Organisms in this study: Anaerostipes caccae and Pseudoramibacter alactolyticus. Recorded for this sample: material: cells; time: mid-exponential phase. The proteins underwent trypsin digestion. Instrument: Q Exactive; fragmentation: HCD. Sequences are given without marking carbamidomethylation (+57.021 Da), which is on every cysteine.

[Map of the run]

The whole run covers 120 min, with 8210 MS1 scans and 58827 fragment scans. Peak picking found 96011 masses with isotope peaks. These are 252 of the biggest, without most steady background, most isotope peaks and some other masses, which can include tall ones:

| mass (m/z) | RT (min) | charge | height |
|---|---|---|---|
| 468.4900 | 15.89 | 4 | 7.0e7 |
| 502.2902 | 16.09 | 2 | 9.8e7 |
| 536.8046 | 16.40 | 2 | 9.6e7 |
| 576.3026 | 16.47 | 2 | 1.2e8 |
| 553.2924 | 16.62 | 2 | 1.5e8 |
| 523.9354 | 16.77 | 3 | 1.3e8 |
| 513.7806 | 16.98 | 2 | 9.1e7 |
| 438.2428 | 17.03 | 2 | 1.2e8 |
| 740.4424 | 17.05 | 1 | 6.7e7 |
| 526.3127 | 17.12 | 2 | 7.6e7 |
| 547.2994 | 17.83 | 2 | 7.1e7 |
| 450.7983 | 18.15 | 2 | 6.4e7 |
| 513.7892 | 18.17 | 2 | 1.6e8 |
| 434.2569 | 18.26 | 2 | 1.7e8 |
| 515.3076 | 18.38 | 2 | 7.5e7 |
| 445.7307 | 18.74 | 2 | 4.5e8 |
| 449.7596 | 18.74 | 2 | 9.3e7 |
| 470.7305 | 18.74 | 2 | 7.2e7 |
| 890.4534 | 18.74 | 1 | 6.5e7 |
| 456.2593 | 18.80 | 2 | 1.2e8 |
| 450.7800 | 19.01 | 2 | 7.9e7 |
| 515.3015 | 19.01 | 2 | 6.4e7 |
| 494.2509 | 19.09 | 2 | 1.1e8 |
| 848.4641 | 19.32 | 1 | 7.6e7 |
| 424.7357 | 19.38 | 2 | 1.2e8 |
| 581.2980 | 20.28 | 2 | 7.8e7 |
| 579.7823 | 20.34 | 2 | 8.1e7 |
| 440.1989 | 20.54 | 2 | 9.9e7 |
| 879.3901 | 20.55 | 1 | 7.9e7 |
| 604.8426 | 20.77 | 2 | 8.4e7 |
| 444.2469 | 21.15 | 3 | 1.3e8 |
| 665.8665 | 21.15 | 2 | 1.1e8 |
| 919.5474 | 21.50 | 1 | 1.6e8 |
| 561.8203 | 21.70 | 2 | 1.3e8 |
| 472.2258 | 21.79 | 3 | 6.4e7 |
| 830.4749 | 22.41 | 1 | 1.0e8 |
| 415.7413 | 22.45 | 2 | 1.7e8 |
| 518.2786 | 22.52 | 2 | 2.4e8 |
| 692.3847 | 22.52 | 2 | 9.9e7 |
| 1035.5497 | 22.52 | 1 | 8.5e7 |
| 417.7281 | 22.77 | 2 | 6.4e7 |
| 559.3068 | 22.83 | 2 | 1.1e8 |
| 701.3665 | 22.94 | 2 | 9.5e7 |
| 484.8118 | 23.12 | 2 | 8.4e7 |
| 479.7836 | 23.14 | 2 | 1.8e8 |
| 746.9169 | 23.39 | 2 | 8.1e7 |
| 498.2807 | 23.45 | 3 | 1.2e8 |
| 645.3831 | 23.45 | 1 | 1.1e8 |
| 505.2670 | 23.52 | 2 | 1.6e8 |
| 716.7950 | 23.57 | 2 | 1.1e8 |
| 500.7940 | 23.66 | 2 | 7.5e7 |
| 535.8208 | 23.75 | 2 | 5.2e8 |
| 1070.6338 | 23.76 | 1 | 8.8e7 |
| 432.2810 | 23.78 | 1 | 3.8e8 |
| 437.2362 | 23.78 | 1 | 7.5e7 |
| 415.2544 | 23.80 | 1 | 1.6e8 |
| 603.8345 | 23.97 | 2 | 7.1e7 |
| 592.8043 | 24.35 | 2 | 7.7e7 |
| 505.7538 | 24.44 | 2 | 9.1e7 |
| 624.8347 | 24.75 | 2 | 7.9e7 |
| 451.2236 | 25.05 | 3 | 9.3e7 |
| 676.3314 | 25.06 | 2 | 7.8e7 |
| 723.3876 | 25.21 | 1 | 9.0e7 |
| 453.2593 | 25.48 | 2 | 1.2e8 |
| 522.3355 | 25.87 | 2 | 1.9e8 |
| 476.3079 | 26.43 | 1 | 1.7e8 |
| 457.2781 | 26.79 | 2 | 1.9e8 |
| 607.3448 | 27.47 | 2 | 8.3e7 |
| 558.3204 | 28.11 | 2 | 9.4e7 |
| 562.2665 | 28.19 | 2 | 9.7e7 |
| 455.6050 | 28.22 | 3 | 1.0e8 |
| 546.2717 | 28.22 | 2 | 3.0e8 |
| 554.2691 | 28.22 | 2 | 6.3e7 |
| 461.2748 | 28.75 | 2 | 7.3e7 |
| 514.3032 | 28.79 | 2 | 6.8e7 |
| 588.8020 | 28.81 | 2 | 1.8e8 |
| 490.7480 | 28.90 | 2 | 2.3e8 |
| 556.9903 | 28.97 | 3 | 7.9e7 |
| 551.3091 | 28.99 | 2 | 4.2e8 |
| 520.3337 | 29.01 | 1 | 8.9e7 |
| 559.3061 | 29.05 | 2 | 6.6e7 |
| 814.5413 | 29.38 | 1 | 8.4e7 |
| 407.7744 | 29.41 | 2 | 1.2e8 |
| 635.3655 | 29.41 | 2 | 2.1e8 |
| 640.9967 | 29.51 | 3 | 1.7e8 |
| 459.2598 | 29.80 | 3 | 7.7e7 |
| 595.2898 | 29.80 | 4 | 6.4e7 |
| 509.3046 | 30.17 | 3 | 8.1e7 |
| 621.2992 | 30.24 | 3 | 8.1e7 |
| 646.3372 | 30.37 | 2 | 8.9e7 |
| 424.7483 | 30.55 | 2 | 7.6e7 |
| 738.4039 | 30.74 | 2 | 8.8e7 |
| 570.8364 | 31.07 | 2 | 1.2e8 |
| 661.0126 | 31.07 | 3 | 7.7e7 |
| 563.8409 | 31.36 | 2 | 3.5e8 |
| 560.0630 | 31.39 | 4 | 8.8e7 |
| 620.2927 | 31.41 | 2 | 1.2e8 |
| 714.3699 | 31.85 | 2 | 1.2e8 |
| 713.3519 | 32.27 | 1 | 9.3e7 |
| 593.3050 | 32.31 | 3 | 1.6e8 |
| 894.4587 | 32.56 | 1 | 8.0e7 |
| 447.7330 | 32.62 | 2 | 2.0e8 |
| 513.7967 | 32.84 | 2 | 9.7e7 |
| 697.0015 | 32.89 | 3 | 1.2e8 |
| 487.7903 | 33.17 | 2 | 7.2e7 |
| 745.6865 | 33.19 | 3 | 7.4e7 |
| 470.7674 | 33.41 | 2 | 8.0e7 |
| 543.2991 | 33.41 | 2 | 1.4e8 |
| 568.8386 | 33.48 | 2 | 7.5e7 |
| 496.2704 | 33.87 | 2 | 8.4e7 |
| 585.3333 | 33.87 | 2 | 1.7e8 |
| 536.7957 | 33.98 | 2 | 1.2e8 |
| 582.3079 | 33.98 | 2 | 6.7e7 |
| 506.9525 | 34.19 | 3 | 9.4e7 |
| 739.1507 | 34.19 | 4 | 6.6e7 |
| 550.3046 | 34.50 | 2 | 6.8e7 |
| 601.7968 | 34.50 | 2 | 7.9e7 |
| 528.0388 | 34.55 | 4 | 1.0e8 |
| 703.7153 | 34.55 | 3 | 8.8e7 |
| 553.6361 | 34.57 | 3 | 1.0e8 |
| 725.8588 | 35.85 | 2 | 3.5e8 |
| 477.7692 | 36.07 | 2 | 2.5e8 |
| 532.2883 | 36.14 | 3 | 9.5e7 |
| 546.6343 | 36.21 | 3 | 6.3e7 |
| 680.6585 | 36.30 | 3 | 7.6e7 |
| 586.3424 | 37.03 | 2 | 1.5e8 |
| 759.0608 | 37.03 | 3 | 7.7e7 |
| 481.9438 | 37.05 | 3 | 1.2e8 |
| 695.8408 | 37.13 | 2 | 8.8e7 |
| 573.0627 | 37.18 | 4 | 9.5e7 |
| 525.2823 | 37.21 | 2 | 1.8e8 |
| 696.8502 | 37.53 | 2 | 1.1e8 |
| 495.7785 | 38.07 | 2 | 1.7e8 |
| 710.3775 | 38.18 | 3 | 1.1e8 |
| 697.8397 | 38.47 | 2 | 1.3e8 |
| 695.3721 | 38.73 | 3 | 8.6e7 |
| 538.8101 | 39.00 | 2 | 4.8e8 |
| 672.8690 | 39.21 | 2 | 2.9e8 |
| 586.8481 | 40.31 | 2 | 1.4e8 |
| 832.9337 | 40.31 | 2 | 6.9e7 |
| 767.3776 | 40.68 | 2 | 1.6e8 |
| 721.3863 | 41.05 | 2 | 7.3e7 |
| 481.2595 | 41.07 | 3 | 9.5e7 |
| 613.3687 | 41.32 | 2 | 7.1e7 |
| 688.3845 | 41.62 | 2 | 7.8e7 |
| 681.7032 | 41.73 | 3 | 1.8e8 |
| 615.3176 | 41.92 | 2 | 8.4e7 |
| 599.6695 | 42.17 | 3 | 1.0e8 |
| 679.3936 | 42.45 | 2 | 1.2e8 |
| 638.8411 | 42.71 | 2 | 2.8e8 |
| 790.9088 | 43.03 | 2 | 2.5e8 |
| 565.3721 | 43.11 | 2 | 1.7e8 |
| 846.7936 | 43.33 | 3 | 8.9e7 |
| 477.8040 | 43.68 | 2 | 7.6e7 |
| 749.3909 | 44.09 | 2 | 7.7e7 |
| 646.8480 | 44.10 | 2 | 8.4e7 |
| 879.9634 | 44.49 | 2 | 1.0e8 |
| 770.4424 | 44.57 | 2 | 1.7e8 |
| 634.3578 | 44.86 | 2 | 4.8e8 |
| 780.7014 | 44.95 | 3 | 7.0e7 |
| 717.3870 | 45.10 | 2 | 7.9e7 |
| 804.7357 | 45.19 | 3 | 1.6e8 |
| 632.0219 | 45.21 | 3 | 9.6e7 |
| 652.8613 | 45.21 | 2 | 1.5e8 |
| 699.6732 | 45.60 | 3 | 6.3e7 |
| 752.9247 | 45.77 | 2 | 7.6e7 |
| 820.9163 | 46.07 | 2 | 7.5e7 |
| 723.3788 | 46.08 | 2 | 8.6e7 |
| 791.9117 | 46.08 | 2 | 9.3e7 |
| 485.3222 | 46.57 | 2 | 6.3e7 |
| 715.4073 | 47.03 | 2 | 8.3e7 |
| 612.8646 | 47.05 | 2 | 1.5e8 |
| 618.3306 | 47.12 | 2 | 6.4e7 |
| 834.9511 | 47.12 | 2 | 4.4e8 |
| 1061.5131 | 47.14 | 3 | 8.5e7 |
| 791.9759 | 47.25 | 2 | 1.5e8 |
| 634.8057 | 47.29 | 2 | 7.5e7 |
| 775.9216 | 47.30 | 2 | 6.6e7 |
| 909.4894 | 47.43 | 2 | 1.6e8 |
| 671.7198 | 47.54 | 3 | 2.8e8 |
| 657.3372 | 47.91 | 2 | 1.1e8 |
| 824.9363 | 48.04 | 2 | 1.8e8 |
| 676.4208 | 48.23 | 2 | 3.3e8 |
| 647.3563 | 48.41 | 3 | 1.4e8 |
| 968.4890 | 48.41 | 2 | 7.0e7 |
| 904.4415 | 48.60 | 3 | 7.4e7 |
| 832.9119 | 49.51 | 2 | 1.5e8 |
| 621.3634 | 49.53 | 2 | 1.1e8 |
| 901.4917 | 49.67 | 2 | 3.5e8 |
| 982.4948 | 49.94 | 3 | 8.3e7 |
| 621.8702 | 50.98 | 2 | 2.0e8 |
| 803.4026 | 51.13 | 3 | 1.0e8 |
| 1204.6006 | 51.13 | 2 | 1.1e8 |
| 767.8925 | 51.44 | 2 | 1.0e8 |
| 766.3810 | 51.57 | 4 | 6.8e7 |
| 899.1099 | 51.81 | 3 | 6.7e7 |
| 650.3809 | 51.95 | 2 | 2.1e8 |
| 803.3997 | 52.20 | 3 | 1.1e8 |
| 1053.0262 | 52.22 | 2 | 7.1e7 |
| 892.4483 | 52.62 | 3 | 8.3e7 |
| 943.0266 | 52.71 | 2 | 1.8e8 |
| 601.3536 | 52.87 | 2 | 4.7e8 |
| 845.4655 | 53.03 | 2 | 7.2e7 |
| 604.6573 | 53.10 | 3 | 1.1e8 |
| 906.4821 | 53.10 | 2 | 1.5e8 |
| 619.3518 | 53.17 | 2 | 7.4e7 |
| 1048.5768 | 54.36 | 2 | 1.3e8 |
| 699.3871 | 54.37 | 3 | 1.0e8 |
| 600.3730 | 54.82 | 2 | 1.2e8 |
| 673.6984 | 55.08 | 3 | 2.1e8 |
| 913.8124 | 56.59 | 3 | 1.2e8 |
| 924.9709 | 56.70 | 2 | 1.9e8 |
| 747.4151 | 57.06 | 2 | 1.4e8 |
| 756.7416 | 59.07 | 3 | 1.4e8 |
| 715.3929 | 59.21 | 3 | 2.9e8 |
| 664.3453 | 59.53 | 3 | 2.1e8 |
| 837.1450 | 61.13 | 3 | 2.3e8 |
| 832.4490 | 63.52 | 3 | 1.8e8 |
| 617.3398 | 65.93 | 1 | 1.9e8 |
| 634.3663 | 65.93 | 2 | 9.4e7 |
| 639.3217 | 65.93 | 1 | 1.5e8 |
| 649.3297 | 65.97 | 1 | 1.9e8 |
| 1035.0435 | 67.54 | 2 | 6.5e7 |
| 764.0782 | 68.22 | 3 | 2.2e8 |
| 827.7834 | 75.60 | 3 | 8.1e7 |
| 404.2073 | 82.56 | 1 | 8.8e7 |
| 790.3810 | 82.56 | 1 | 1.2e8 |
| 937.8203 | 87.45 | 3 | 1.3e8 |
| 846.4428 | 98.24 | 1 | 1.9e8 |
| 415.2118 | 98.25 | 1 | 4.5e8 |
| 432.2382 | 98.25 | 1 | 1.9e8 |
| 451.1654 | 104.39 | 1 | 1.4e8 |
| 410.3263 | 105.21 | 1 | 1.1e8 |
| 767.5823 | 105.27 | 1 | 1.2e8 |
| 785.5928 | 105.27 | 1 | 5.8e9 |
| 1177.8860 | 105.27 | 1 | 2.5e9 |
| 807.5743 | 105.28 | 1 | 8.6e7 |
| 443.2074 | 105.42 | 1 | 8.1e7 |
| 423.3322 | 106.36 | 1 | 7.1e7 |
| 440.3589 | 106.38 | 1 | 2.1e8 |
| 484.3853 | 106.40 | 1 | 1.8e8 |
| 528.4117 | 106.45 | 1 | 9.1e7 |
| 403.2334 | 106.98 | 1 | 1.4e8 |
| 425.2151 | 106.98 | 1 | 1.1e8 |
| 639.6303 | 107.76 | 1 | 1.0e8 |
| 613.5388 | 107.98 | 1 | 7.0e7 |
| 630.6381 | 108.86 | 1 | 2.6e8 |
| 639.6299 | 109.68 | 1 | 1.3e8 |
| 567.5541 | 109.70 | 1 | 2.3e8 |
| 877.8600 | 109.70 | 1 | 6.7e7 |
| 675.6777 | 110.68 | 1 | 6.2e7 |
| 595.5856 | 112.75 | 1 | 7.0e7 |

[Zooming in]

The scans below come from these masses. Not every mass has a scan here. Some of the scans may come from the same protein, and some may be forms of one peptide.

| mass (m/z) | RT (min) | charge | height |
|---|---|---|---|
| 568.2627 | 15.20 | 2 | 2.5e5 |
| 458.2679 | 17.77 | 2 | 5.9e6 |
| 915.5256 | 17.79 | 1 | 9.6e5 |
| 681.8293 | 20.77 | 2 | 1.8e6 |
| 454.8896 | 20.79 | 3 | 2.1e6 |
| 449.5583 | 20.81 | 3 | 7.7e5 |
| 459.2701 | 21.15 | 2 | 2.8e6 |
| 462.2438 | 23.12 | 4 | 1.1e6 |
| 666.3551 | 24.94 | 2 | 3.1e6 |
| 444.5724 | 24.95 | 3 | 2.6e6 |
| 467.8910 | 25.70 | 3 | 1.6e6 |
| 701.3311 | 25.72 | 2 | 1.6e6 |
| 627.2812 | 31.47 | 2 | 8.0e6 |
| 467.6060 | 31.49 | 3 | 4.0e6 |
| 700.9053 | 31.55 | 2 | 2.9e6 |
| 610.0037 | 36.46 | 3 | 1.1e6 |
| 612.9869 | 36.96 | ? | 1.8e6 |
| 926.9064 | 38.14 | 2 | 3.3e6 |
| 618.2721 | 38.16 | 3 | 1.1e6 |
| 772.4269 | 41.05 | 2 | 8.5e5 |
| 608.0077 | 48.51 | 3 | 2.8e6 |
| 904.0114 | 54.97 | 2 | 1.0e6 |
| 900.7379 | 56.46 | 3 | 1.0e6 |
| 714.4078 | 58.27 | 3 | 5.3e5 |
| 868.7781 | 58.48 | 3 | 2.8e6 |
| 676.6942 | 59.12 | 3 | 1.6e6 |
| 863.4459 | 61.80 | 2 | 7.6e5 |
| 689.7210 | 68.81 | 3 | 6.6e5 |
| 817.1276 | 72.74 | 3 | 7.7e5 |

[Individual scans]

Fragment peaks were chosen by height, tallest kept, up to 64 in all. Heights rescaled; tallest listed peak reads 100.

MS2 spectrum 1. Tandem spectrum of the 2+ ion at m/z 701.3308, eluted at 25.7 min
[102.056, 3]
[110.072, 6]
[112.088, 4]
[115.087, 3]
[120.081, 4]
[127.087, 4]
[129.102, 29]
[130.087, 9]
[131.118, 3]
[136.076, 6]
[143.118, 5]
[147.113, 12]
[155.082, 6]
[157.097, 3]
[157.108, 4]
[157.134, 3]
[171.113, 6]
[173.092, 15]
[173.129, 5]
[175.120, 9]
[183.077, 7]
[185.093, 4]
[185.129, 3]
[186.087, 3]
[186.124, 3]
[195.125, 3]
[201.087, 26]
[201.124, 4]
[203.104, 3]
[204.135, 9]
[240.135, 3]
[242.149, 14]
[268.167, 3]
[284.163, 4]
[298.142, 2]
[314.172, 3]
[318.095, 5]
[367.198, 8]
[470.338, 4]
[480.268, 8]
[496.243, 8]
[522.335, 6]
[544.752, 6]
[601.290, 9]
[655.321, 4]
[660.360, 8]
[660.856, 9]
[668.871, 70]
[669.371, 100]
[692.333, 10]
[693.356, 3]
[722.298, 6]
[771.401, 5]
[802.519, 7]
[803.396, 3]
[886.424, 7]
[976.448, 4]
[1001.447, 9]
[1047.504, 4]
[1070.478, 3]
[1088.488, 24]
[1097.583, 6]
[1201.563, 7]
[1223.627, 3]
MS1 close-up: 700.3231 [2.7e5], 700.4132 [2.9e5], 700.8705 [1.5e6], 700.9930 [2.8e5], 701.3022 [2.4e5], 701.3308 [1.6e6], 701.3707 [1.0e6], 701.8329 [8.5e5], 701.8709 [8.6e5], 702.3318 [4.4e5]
Best candidate: EALSDDFKEYGK 99%
Protein: Serine hydroxymethyltransferase (glyA, B0MCR5, Anaerostipes caccae)
Assignments:
102.056	a(1)
120.081	immonium F
129.102	y(1)-18
130.087	y(1)-17
136.076	immonium Y
147.113	y(1)
173.092	a(2)
183.077	b(2)-18
186.124	y(2)-18
201.087	b(2)
204.135	y(2)
314.172	b(3)
318.095	int. SDD
367.198	y(3)
496.243	y(4)
544.752	y(9)^2+
601.290	y(10)^2+
692.333	p-18^2+
771.401	y(6)
886.424	y(7)
1001.447	y(8)
1070.478	y(9)-18
1088.488	y(9)
1201.563	y(10)

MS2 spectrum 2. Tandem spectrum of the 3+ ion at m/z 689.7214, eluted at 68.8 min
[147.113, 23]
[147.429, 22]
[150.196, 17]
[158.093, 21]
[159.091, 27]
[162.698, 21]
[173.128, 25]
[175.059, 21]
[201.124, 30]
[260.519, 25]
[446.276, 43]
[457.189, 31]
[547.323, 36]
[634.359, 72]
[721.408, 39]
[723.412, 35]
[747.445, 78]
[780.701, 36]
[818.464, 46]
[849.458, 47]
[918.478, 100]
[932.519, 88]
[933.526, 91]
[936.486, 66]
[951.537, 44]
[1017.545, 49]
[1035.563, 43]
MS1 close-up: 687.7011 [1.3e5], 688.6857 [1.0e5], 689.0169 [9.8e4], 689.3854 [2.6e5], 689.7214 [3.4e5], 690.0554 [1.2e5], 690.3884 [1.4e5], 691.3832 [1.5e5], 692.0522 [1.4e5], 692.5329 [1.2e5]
Best candidate: unidentified

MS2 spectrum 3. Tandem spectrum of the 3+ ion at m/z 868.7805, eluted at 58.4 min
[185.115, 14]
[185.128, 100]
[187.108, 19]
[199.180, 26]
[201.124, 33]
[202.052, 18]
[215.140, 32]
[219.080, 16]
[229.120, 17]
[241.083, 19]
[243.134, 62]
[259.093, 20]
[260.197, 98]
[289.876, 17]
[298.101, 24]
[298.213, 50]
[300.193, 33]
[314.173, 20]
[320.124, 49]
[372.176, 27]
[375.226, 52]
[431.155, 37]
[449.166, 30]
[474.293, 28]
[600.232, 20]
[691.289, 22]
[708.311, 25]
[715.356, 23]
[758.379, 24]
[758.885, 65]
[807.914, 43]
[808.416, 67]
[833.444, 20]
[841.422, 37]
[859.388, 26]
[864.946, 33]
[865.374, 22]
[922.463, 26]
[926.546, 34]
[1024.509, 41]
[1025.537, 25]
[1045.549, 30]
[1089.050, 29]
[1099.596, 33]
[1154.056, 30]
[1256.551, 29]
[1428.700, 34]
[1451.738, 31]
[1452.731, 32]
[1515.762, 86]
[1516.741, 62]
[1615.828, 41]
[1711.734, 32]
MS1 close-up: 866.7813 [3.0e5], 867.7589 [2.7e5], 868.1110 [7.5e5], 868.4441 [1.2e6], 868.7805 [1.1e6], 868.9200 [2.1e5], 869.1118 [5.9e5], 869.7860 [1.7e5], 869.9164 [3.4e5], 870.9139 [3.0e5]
Best candidate: ALIEEGFDIVSGGTDN(deam)HLM(ox)LVDLK at M+1 80%; or ALIEEGFDIVSGGTDNHLM(ox)LVDLK at M+2 5%
The 1 Da shift has two readings: isotope or deamidation.
Protein: Serine hydroxymethyltransferase (glyA, B0MCR5, Anaerostipes caccae)
Assignments under the best match:
185.128	b(2)
260.197	y(2)
298.213	b(3)
300.193	int. IVS
320.124	int. GFD
372.176	int. IEE
375.226	y(3)
449.166	int. EGFD
474.293	y(4)
715.356	y(13)^2+
808.416	y(15)^2+
864.946	y(16)^2+
922.463	y(17)^2+
1024.509	y(19)^2+
1099.596	y(9)
1452.731	y(14)-64
1516.741	y(14)
1615.828	y(15)

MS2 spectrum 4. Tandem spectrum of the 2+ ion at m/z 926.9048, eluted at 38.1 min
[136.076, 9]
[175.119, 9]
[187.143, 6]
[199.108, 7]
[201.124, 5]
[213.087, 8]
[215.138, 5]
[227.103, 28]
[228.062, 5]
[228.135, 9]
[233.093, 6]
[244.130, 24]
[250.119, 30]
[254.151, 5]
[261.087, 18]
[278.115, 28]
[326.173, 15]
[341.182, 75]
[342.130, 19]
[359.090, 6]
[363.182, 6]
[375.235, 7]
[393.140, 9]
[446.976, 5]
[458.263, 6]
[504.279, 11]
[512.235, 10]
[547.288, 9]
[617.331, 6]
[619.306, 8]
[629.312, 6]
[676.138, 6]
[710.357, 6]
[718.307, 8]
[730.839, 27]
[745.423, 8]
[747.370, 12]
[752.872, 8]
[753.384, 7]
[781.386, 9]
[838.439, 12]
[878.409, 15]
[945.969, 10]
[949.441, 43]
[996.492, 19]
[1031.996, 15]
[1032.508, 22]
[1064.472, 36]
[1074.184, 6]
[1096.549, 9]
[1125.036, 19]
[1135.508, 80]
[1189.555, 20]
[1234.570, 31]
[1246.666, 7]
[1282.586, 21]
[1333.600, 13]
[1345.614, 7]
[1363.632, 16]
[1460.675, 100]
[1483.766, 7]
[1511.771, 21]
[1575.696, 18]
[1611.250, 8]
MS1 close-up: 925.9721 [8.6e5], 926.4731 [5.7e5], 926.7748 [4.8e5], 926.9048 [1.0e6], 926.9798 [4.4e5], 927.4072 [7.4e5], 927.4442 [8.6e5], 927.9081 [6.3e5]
Best candidate: NYDPEVADAMQDELSR 99%
Protein: Serine hydroxymethyltransferase (glyA, B0MCR5, Anaerostipes caccae)
Assignments:
136.076	immonium Y
175.119	y(1)
199.108	int. PE-28
201.124	int. LS
213.087	int. DP
227.103	int. PE
250.119	a(2)
261.087	b(2)-17
278.115	b(2)
326.173	int. PEV
342.130	int. DPE
375.235	y(3)
393.140	b(3)
504.279	y(4)
512.235	int. PEVAD
619.306	y(5)
718.307	b(6)
730.839	y(13)^2+
747.370	y(6)
878.409	y(7)
949.441	y(8)
1064.472	y(9)
1135.508	y(10)
1234.570	y(11)
1345.614	y(12)-18
1363.632	y(12)
1460.675	y(13)
1575.696	y(14)

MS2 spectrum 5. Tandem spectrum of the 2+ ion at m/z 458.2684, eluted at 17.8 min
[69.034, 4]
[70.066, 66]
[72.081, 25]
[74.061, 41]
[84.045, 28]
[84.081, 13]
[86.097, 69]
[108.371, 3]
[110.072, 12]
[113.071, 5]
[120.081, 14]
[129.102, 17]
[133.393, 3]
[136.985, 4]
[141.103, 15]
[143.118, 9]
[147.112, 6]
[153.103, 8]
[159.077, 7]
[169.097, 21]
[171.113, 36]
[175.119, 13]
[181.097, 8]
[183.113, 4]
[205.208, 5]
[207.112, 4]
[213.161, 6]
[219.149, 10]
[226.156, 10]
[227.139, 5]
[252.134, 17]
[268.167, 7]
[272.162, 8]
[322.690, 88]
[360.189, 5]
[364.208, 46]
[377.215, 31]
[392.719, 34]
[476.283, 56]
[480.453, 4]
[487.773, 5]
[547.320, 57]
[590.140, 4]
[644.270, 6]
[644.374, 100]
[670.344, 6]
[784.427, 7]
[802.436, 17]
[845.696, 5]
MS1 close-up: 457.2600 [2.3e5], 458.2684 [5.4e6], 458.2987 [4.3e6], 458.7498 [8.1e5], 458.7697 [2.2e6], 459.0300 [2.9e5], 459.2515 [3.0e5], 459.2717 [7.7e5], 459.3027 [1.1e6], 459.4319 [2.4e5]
Best candidate: LGTPAVTTR 99%
Protein: Serine hydroxymethyltransferase (glyA, B0MCR5, Anaerostipes caccae)
Assignments:
70.066	immonium P
72.081	immonium V
74.061	immonium T
86.097	immonium L/I
141.103	int. PA-28
143.118	a(2)
153.103	b(2)-18
159.077	int. GT
169.097	int. PA
171.113	b(2)
175.119	y(1)
268.167	int. PAV
272.162	b(3)
322.690	y(6)^2+
360.189	y(3)-17
364.208	y(7)-18^2+
377.215	y(3)
392.719	y(8)-18^2+
476.283	y(4)
547.320	y(5)
644.374	y(6)
784.427	y(8)-18
802.436	y(8)

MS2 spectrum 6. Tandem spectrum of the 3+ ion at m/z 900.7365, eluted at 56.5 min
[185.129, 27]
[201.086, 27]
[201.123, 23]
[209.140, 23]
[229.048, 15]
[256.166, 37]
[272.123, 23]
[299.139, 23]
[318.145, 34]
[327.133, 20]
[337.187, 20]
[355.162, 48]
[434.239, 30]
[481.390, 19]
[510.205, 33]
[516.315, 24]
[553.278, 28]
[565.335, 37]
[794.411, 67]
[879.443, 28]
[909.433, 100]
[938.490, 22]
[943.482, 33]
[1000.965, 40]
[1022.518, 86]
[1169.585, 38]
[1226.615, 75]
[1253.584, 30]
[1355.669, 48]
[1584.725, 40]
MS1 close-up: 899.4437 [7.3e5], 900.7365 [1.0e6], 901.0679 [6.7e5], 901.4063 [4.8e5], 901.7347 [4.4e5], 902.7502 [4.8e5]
Best candidate: YYNCVPYGVNDEGFLDYDEVLR 90%
Protein: Serine hydroxymethyltransferase (glyA, B0MCR5, Anaerostipes caccae)
Assignments:
299.139	a(2)
318.145	int. PYG
327.133	b(2)
516.315	y(4)
794.411	y(6)
909.433	y(7)
1000.965	y(17)^2+
1022.518	y(8)
1169.585	y(9)
1226.615	y(10)
1355.669	y(11)
1584.725	y(13)

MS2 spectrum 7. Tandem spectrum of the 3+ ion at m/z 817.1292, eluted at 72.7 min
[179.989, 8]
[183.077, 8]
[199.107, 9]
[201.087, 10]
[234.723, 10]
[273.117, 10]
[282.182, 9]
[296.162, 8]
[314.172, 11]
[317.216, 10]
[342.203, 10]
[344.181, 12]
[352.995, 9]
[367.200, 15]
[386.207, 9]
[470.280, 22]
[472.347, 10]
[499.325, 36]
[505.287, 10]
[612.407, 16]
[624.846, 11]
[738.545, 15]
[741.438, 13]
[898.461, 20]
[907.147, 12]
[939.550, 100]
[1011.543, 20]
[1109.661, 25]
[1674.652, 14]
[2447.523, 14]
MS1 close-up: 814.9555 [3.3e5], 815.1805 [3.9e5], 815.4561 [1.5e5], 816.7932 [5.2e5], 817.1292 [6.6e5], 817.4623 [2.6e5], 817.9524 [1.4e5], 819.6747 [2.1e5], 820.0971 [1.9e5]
Best candidate: EAIAN(deam)GIDLIISGAGLPTELPALAK at M+1 90%
Protein: Probable nitronate monooxygenase (ANACAC_03160, B0MI48, Anaerostipes caccae)
Assignments:
183.077	b(2)-18
199.107	int. PT
201.087	b(2)
282.182	int. LPA
296.162	b(3)-18
314.172	b(3)
342.203	int. IDL
344.181	int. TEL
367.200	b(4)-18
470.280	y(9)^2+
499.325	y(5)
612.407	y(6)
898.461	b(9)
939.550	y(9)
1011.543	b(10)
1109.661	y(11)

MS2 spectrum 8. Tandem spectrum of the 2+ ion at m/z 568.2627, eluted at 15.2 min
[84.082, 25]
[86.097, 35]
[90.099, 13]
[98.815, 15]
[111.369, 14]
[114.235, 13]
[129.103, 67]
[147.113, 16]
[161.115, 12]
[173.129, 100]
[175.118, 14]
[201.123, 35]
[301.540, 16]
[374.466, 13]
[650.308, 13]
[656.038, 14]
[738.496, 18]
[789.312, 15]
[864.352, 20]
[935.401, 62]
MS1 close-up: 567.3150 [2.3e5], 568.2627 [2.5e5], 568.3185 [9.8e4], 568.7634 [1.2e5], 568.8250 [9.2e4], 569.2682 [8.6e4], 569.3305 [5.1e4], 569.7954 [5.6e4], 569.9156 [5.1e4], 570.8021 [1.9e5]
Best candidate: TVANEACSAGR 70%; or anything else 30%
Protein: RQC P-site tRNA stabilizing factor (rqcP, B0MEU2, Anaerostipes caccae), if the peptide is right
Assignments:
173.129	a(2)
175.118	y(1)
201.123	b(2)
864.352	y(8)
935.401	y(9)

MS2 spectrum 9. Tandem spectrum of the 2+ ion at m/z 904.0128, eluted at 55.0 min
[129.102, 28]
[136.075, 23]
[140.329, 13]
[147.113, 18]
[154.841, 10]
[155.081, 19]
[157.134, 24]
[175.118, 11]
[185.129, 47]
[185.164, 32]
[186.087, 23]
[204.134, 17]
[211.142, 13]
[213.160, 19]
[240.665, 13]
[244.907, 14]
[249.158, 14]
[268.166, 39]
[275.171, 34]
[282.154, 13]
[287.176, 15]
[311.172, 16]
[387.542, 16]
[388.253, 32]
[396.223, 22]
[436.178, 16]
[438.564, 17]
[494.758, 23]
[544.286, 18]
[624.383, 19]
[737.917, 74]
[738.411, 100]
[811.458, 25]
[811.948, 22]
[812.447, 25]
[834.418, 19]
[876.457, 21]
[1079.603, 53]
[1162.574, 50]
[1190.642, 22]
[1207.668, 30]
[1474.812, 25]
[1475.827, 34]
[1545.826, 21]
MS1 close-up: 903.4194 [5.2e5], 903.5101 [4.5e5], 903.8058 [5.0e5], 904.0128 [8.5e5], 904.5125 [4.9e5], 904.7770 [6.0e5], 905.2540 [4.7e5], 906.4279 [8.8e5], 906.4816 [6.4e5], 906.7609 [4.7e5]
Best candidate: AIFPGIQGGPLMHVIAGK at M+1 99%
Protein: Serine hydroxymethyltransferase (glyA, B0MCR5, Anaerostipes caccae)
Assignments:
129.102	y(1)-18
147.113	y(1)
157.134	a(2)
185.129	b(2)
204.134	y(2)
268.166	int. PGI
275.171	y(3)
388.253	y(4)
396.223	int. PGIQ
624.383	y(6)
737.917	y(15)^2+
738.411	y(15)^2+ isotope
811.458	y(16)^2+
1079.603	y(11)
1190.642	y(12)-17
1207.668	y(12)
1474.812	y(15)
1475.827	y(15) isotope

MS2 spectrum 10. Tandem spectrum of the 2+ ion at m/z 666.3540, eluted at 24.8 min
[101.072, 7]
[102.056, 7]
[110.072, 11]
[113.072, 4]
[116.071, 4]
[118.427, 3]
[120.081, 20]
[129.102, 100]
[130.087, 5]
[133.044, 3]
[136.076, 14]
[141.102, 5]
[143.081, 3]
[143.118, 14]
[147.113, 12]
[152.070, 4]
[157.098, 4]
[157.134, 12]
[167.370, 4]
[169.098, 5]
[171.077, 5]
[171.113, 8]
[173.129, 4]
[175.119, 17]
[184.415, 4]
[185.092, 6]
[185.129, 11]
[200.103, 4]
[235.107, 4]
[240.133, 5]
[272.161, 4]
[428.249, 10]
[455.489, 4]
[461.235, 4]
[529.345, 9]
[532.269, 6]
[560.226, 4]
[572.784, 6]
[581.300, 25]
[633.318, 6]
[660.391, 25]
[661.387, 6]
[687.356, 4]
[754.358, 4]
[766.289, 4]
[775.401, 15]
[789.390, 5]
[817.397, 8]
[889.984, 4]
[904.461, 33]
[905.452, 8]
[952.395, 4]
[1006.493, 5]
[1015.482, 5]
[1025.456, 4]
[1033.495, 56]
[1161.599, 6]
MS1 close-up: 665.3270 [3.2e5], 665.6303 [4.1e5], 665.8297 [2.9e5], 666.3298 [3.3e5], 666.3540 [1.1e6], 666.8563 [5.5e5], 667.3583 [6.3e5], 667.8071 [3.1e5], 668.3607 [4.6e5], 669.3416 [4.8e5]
Best candidate: GLKEEDMAVIAR 99%
Protein: Serine hydroxymethyltransferase (glyA, B0MCR5, Anaerostipes caccae)
Assignments:
102.056	immonium E
143.118	a(2)
171.113	b(2)
175.119	y(1)
428.249	b(4)
529.345	y(5)
572.784	y(10)-17^2+
581.300	y(10)^2+
660.391	y(6)
904.461	y(8)
1015.482	y(9)-18
1033.495	y(9)
1161.599	y(10)

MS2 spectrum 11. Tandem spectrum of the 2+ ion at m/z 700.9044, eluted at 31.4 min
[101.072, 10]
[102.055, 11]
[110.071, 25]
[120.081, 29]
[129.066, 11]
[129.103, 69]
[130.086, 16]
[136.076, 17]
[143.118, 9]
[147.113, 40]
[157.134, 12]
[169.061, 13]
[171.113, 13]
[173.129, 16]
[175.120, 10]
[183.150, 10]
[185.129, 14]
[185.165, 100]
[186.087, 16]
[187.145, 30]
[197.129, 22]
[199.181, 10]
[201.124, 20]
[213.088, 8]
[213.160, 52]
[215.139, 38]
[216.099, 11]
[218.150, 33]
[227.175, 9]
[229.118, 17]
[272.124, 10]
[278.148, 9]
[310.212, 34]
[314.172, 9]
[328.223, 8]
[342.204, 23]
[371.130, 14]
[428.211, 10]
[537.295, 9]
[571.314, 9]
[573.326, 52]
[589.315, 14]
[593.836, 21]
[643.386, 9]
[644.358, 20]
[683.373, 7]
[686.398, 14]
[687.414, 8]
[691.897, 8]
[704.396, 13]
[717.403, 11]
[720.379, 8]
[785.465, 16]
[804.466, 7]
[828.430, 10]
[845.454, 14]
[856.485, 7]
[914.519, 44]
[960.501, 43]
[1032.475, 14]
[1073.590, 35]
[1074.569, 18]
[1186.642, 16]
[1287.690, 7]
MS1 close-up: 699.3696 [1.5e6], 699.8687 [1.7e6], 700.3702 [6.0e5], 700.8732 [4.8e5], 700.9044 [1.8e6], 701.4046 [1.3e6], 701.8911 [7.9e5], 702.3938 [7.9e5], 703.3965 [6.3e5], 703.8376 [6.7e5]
Best candidate: LTLLDQKLEEAK 99%
Protein: Serine hydroxymethyltransferase (glyA, B0MCR5, Anaerostipes caccae)
Assignments:
101.072	immonium Q
102.055	immonium E
129.103	y(1)-18
130.086	y(1)-17
147.113	y(1)
187.145	a(2)
197.129	b(2)-18
201.124	y(2)-17
215.139	b(2)
218.150	y(2)
310.212	b(3)-18
328.223	b(3)
342.204	int. LLD
537.295	y(9)^2+
571.314	y(5)-18
589.315	y(5)
593.836	y(10)^2+
644.358	y(11)^2+
691.897	p-18^2+
960.501	y(8)
1073.590	y(9)

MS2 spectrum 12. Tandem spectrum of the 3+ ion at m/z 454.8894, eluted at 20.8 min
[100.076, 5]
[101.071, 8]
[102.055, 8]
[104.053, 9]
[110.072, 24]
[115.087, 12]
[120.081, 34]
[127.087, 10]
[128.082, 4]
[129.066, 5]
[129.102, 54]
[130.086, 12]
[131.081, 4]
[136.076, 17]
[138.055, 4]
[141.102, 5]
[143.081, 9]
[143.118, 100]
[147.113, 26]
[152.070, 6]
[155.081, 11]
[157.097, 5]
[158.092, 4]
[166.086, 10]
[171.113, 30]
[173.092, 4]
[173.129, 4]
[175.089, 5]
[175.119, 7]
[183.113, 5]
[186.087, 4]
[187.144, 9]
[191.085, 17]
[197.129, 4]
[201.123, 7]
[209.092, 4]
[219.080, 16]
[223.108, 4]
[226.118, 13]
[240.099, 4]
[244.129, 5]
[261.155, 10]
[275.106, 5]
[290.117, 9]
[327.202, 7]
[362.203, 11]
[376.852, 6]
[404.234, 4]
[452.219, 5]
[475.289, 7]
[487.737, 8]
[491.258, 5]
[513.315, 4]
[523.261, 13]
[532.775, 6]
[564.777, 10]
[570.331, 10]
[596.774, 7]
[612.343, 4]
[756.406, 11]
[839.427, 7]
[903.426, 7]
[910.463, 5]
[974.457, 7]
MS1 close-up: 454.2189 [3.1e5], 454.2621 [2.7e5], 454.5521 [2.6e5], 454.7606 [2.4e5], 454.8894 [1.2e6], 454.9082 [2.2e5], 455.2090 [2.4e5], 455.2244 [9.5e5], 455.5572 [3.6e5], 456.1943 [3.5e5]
Best candidate: AVM(ox)AAM(ox)GSHLTNK 99%
Protein: Serine hydroxymethyltransferase (glyA, B0MCR5, Anaerostipes caccae)
Assignments:
104.053	immonium M
110.072	immonium H
115.087	int. AA-28
129.102	y(1)-18
130.086	y(1)-17
131.081	y(2)^2+
143.081	int. AA
143.118	a(2)
147.113	y(1)
171.113	b(2)
173.092	y(3)-17^2+
191.085	int. M(ox)A-28
219.080	int. M(ox)A
244.129	y(2)-17
261.155	y(2)
290.117	int. M(ox)AA
362.203	y(3)
452.219	y(8)^2+
475.289	y(4)
487.737	y(9)^2+
491.258	y(10)-64^2+
523.261	y(10)^2+
564.777	y(11)-64^2+
596.774	y(11)^2+
612.343	y(5)
756.406	y(7)
903.426	y(8)
974.457	y(9)

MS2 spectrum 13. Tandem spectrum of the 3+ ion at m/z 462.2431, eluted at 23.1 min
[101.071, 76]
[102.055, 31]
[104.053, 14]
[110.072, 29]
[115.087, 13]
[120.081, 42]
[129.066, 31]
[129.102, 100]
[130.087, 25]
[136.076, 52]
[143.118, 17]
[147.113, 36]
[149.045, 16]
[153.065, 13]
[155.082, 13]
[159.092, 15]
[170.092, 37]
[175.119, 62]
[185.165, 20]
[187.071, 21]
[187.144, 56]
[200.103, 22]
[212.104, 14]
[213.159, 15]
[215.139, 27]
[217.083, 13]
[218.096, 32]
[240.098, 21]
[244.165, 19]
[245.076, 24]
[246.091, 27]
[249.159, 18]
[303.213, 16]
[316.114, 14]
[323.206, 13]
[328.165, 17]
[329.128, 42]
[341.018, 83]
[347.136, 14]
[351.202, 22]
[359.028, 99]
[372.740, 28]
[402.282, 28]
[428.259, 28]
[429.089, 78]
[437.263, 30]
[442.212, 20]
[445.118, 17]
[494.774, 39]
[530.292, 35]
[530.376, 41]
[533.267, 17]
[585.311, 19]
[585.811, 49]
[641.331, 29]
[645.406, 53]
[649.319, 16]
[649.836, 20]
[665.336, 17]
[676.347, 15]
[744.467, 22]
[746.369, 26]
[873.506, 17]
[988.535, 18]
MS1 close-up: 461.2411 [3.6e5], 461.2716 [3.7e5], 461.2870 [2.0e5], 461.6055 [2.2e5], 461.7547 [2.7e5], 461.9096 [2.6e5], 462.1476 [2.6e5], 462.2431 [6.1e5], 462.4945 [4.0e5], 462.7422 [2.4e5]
Best candidate: no reliable match

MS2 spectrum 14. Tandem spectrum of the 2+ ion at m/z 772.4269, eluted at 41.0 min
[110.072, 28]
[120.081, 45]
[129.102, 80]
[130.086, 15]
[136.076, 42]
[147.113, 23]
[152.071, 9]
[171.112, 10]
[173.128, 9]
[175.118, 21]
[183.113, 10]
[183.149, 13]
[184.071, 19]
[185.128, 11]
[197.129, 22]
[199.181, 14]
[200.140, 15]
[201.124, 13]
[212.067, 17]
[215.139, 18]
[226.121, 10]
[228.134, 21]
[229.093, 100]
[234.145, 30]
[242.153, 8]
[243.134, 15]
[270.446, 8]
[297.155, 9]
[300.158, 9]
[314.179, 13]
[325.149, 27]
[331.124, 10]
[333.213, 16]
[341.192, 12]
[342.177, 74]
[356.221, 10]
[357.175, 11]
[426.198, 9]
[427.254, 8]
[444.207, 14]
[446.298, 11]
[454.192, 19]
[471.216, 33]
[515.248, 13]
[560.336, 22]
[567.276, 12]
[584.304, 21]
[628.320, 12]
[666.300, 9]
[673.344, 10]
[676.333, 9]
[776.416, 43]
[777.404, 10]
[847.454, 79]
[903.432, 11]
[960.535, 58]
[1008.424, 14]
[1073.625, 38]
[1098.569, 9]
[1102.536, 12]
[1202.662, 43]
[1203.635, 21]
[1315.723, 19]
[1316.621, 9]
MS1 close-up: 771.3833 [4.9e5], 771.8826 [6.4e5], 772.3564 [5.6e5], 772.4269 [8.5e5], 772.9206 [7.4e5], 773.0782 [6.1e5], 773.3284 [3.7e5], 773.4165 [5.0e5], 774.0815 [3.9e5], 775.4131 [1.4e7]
Best candidate: NNLELIASENLVSK 90%
Protein: Serine hydroxymethyltransferase (glyA, B0MCR5, Anaerostipes caccae)
Assignments:
129.102	y(1)-18
130.086	y(1)-17
147.113	y(1)
185.128	int. IA
200.140	int. NL-28
212.067	b(2)-17
215.139	int. LE-28
228.134	int. NL
229.093	b(2)
234.145	y(2)
243.134	int. LE
314.179	a(3)
325.149	b(3)-17
331.124	int. SEN
333.213	y(3)
342.177	b(3)
356.221	int. LEL
357.175	int. NLE
427.254	int. ELIA
444.207	int. SENL
446.298	y(4)
454.192	b(4)-17
471.216	b(4)
560.336	y(5)
567.276	b(5)-17
584.304	b(5)
776.416	y(7)
847.454	y(8)
960.535	y(9)
1073.625	y(10)
1202.662	y(11)

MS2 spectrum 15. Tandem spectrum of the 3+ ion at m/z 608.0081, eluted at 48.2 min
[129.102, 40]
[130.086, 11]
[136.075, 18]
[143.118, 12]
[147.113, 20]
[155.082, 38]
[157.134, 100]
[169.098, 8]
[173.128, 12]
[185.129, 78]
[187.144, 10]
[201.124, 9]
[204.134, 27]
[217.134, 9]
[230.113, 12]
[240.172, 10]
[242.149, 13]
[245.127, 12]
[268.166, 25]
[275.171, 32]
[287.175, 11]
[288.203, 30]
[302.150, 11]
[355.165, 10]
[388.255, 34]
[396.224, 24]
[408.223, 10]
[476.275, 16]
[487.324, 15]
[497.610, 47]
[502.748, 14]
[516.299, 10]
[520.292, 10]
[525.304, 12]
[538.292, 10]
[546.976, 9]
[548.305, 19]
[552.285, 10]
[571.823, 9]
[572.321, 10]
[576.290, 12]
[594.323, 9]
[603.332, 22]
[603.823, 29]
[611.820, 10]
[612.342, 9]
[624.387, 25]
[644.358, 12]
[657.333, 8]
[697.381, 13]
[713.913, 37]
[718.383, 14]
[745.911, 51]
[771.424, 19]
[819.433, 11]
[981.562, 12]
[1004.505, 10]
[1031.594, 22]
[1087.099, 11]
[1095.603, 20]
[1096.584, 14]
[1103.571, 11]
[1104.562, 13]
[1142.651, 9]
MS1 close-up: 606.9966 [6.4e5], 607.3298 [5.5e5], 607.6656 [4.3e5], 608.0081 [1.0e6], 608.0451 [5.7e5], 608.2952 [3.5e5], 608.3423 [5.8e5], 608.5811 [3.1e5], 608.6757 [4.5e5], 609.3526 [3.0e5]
Best candidate: AIFPGIQGGPLM(ox)HVIAGK 99%
Protein: Serine hydroxymethyltransferase (glyA, B0MCR5, Anaerostipes caccae)
Assignments:
129.102	y(1)-18
130.086	y(1)-17
147.113	y(1)
155.082	int. PG
157.134	a(2)
185.129	b(2)
204.134	y(2)
217.134	int. FP-28
242.149	int. IQ
245.127	int. FP
268.166	int. PGI
275.171	y(3)
302.150	int. FPG
388.255	y(4)
396.224	int. PGIQ
487.324	y(5)
497.610	y(15)^3+
548.305	y(11)^2+
603.823	y(12)-17^2+
612.342	y(12)^2+
624.387	y(6)
697.381	y(14)^2+
713.913	y(15)-64^2+
745.911	y(15)^2+
771.424	y(7)
819.433	y(16)^2+
981.562	y(9)
1031.594	y(11)-64
1095.603	y(11)

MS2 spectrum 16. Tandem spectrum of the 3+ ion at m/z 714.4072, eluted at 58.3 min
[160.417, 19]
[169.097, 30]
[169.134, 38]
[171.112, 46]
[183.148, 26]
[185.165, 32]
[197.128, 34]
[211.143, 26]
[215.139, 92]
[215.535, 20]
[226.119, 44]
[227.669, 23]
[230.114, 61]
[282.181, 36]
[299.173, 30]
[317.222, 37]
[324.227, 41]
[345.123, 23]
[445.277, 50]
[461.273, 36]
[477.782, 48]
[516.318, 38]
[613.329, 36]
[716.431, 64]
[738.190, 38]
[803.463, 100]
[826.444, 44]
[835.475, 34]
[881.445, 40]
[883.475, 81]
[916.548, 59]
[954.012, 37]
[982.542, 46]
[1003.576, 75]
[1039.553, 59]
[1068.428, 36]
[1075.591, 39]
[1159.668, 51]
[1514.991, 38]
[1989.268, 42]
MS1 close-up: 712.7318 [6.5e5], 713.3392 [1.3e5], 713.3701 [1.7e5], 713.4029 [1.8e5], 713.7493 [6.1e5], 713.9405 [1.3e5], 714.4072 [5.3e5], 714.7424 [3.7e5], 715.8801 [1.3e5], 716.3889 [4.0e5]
Best candidate: IPIIQGGM(ox)GVGVSLSSLAGAVAK 99%
Protein: Probable nitronate monooxygenase (ANACAC_03160, B0MI48, Anaerostipes caccae)
Assignments:
171.112	int. AV
183.148	a(2)
211.143	b(2)
299.173	int. IQG
317.222	y(3)
324.227	b(3)
445.277	y(5)
516.318	y(6)
716.431	y(8)
803.463	y(9)
826.444	b(8)
883.475	b(9)
916.548	y(10)
982.542	b(10)
1003.576	y(11)
1039.553	b(11)
1159.668	y(13)

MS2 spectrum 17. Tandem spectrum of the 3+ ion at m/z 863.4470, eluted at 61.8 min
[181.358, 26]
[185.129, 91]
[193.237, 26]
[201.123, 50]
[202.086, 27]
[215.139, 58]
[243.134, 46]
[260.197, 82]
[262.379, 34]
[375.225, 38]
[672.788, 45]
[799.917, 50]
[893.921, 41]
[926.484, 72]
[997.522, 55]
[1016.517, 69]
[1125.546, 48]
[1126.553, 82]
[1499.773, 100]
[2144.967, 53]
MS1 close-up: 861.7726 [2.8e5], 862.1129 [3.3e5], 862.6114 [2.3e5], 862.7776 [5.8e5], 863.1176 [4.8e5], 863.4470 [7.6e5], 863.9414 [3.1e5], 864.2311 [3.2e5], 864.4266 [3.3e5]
Best candidate: ALIEEGFDIVSGGTDNHLMLVDLK at M+2 60%; or anything else 40%
Protein: Serine hydroxymethyltransferase (glyA, B0MCR5, Anaerostipes caccae), if the peptide is right
Assignments:
185.129	b(2)
260.197	y(2)
375.225	y(3)
799.917	y(15)^2+

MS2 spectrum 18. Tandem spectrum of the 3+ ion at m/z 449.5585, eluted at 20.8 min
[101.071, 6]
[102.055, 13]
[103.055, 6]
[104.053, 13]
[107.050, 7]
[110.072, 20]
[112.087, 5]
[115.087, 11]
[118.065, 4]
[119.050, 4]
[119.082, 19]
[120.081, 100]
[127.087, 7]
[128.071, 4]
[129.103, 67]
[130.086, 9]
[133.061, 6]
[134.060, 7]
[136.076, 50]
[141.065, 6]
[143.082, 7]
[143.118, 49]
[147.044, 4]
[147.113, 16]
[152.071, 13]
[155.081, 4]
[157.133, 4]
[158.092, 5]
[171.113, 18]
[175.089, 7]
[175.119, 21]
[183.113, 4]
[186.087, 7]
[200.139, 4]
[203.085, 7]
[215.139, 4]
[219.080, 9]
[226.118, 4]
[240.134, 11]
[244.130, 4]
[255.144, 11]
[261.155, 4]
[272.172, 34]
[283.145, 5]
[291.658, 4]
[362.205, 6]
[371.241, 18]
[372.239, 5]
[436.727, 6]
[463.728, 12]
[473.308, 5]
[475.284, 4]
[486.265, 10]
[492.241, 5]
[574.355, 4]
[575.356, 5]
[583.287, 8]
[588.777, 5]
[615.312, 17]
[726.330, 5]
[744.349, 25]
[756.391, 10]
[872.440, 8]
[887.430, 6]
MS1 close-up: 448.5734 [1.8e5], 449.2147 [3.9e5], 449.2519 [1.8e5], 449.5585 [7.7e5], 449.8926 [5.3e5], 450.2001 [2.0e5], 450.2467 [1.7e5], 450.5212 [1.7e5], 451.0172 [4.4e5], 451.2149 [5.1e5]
Against scan 12, this peptide measures about 15.99 Da lighter. Shared peaks include scan 12's b(2), y(1), y(2), y(3), y(4) and y(7). Shifted by that mass, divided by the ion's charge: scan 12's y(8) to 887.430, y(11)^2+ to 588.777.
Best candidate: AVM(ox)AAMGSHLTNK 70%; or AVMAAM(ox)GSHLTNK 30%
Localization is not certain.
Protein: Serine hydroxymethyltransferase (glyA, B0MCR5, Anaerostipes caccae)
Assignments under the best match:
104.053	immonium M
110.072	immonium H
129.103	y(1)-18
130.086	y(1)-17
143.118	a(2)
147.113	y(1)
171.113	b(2)
244.130	y(2)-17
261.155	y(2)
362.205	y(3)
475.284	y(4)
588.777	y(11)^2+
756.391	y(7)
887.430	y(8)

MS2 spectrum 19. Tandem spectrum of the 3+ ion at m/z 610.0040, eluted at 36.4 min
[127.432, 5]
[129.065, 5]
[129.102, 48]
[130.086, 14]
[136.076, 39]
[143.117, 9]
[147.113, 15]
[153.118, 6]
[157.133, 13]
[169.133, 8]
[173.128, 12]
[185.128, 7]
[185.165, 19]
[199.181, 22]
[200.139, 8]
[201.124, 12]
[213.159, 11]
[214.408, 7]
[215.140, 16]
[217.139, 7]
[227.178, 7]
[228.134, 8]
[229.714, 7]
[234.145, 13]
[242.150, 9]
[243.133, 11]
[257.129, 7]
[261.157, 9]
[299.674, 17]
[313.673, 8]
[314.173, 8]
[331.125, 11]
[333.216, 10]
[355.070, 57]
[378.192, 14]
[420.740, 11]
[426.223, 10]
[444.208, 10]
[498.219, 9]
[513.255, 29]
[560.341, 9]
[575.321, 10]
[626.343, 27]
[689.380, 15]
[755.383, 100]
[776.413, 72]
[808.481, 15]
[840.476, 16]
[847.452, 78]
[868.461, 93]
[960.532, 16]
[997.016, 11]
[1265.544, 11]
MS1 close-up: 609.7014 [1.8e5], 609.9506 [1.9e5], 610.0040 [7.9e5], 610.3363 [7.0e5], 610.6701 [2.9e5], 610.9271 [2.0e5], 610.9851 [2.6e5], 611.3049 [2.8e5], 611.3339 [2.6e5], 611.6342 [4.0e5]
Compared with scan 14, this peptide measures about 284.15 Da heavier. Shared peaks include that scan's y(1), y(2), y(3), y(5), y(7), y(8) and y(9). Shifted by that mass: that scan's b(2) to 513.255 (b(4) here), b(3) to 626.343 (b(5) here), b(4) to 755.383 (b(6) here), b(5) to 868.461 (b(7) here).
Best candidate: QRNNLELIASENLVSK 99%
Protein: Serine hydroxymethyltransferase (glyA, B0MCR5, Anaerostipes caccae)
Assignments:
129.102	y(1)-18
130.086	y(1)-17
147.113	y(1)
157.133	int. IA-28
185.128	int. IA
185.165	int. LV-28
199.181	int. LI-28
200.139	int. NL-28
213.159	int. LV
215.140	y(4)-17^2+
227.178	int. LI
228.134	int. NL
234.145	y(2)
243.133	int. LE
257.129	b(4)^2+
313.673	b(5)^2+
331.125	int. SEN
333.216	y(3)
378.192	b(6)^2+
426.223	b(7)-17^2+
444.208	int. SENL
513.255	b(4)
560.341	y(5)
626.343	b(5)
689.380	y(6)
755.383	b(6)
776.413	y(7)
847.452	y(8)
868.461	b(7)
960.532	y(9)

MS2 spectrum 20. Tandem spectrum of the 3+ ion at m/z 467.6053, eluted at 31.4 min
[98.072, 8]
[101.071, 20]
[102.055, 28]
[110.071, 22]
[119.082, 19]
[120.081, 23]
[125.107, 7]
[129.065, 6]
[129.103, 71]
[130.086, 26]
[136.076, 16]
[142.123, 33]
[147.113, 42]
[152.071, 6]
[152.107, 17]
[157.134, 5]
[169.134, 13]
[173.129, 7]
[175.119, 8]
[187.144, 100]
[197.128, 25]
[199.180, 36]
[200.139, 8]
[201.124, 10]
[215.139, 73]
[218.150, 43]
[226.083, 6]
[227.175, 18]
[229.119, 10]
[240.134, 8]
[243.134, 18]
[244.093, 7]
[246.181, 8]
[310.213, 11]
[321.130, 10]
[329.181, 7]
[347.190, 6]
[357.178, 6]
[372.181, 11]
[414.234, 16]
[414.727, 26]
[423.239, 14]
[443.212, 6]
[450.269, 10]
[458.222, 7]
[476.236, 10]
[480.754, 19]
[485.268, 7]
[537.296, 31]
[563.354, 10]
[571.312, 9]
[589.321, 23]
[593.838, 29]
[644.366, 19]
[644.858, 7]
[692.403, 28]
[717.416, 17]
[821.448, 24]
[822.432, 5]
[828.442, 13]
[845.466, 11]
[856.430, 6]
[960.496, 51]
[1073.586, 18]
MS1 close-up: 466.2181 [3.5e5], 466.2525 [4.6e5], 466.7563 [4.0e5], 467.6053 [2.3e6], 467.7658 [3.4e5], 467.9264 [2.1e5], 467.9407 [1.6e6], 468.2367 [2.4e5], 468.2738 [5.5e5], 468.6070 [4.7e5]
Same neutral mass as scan 11, in a different charge state and at about the same time. Shared peaks include scan 11's y(1), y(2), y(5), y(8), y(9), y(9)^2+, y(10)^2+ and y(11)^2+.
Best candidate: LTLLDQKLEEAK 99%
Protein: Serine hydroxymethyltransferase (glyA, B0MCR5, Anaerostipes caccae)
Assignments:
101.071	immonium Q
102.055	immonium E
129.103	y(1)-18
130.086	y(1)-17
147.113	y(1)
187.144	a(2)
197.128	b(2)-18
199.180	int. LL-28
200.139	y(2)-18
201.124	y(2)-17
215.139	b(2)
218.150	y(2)
227.175	int. LL
229.119	int. LD
243.134	int. LE
244.093	int. DQ
310.213	b(3)-18
329.181	y(3)-18
347.190	y(3)
357.178	int. LDQ
414.234	y(7)-18^2+
414.727	y(7)-17^2+
423.239	y(7)^2+
443.212	int. LEEA
458.222	y(4)-18
476.236	y(4)
480.754	y(8)^2+
537.296	y(9)^2+
571.312	y(5)-18
589.321	y(5)
593.838	y(10)^2+
644.366	y(11)^2+
717.416	y(6)
828.442	y(7)-17
845.466	y(7)
960.496	y(8)
1073.586	y(9)

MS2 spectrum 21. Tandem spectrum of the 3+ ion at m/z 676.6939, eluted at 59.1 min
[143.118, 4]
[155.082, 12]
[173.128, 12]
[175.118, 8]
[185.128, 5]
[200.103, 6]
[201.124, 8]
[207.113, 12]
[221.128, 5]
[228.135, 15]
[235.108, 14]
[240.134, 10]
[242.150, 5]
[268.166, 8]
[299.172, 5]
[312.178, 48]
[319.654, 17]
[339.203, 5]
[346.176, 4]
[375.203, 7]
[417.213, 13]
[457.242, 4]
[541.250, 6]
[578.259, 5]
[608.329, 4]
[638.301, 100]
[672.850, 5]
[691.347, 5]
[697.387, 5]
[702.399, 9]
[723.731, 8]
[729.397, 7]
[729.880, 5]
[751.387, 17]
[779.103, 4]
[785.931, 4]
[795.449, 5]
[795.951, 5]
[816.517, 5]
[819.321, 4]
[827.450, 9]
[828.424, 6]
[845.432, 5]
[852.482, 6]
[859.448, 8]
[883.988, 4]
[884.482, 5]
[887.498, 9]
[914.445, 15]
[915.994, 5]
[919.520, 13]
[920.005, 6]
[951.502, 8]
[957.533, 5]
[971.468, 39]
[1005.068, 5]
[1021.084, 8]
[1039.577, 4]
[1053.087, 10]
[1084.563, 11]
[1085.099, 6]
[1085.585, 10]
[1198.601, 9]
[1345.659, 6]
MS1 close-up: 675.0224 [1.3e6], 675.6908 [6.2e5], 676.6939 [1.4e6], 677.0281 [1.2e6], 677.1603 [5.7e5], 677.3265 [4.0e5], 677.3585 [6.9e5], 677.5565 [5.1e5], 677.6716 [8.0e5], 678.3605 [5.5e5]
Best candidate: GTVQAILFNLGYLPGGDHR 99%
Protein: rRNA methylase (ANACAC_01151, B0MC60, Anaerostipes caccae)
Assignments:
155.082	int. PG
173.128	int. TV-28
175.118	y(1)
185.128	int. AI
200.103	int. QA
201.124	int. TV
228.135	int. VQ
240.134	b(3)-18
268.166	int. LPG
299.172	int. VQA
312.178	y(2)
319.654	y(6)^2+
375.203	int. LFN
457.242	b(5)
541.250	y(5)
638.301	y(6)
729.880	y(13)^2+
751.387	y(7)
914.445	y(8)
971.468	y(9)
1084.563	y(10)
1198.601	y(11)
1345.659	y(12)

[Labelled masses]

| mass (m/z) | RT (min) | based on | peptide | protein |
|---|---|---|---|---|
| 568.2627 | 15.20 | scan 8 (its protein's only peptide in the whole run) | TVANEACSAGR (uncertain) | rqcP, if the peptide is right (rests on one peptide) |
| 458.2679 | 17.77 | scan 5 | LGTPAVTTR | glyA |
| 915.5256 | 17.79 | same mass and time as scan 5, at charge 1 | LGTPAVTTR | glyA |
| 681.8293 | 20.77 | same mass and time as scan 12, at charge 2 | AVM(ox)AAM(ox)GSHLTNK | glyA |
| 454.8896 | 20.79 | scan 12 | AVM(ox)AAM(ox)GSHLTNK | glyA |
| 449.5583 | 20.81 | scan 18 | AVM(ox)AAMGSHLTNK (site uncertain) | glyA |
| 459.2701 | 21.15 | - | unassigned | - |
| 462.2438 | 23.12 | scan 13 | unassigned | - |
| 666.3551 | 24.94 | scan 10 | GLKEEDMAVIAR | glyA |
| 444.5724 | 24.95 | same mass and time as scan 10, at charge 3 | GLKEEDMAVIAR | glyA |
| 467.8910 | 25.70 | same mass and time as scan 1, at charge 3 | EALSDDFKEYGK | glyA |
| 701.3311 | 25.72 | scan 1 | EALSDDFKEYGK | glyA |
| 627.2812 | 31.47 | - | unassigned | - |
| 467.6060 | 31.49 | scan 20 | LTLLDQKLEEAK | glyA |
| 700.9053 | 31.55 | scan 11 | LTLLDQKLEEAK | glyA |
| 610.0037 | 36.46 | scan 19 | QRNNLELIASENLVSK | glyA |
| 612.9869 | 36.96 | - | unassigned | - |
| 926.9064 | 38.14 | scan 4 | NYDPEVADAMQDELSR | glyA |
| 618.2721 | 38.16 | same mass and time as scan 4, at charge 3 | NYDPEVADAMQDELSR | glyA |
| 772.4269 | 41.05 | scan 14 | NNLELIASENLVSK | glyA |
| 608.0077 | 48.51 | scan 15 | AIFPGIQGGPLM(ox)HVIAGK | glyA |
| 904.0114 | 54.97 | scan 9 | AIFPGIQGGPLMHVIAGK at M+1 | glyA |
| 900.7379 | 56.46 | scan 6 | YYNCVPYGVNDEGFLDYDEVLR | glyA |
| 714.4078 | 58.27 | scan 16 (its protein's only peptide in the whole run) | IPIIQGGM(ox)GVGVSLSSLAGAVAK | Probable nitronate monooxygenase (B0MI48) (rests on one peptide) |
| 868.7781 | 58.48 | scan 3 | ALIEEGFDIVSGGTDN(deam)HLM(ox)LVDLK at M+1 (uncertain) | glyA |
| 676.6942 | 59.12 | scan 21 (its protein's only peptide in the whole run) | GTVQAILFNLGYLPGGDHR | rRNA methylase (B0MC60) (rests on one peptide) |
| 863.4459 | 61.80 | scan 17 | ALIEEGFDIVSGGTDNHLMLVDLK at M+2 (uncertain) | glyA, if the peptide is right |
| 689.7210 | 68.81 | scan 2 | unassigned | - |
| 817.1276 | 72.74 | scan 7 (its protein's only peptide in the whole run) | EAIAN(deam)GIDLIISGAGLPTELPALAK at M+1 | Probable nitronate monooxygenase (B0MI48) (rests on one peptide) |

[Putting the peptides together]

- Scans 1, 3, 4, 5, 6, 9, 10, 11, 12, 14, 15, 18, 19 and 20: 11 peptides of Serine hydroxymethyltransferase (glyA, B0MCR5, Anaerostipes caccae). These scans cover residues 9-53, 138-159, 253-270, 276-287, 299-322, 362-382 and 386-397 of its 411 residues. Scan 17 may belong here too.
- Scans 7 and 16: 2 peptides of Probable nitronate monooxygenase (ANACAC_03160, B0MI48, Anaerostipes caccae). These scans cover residues 15-37 and 101-125 of its 353 residues.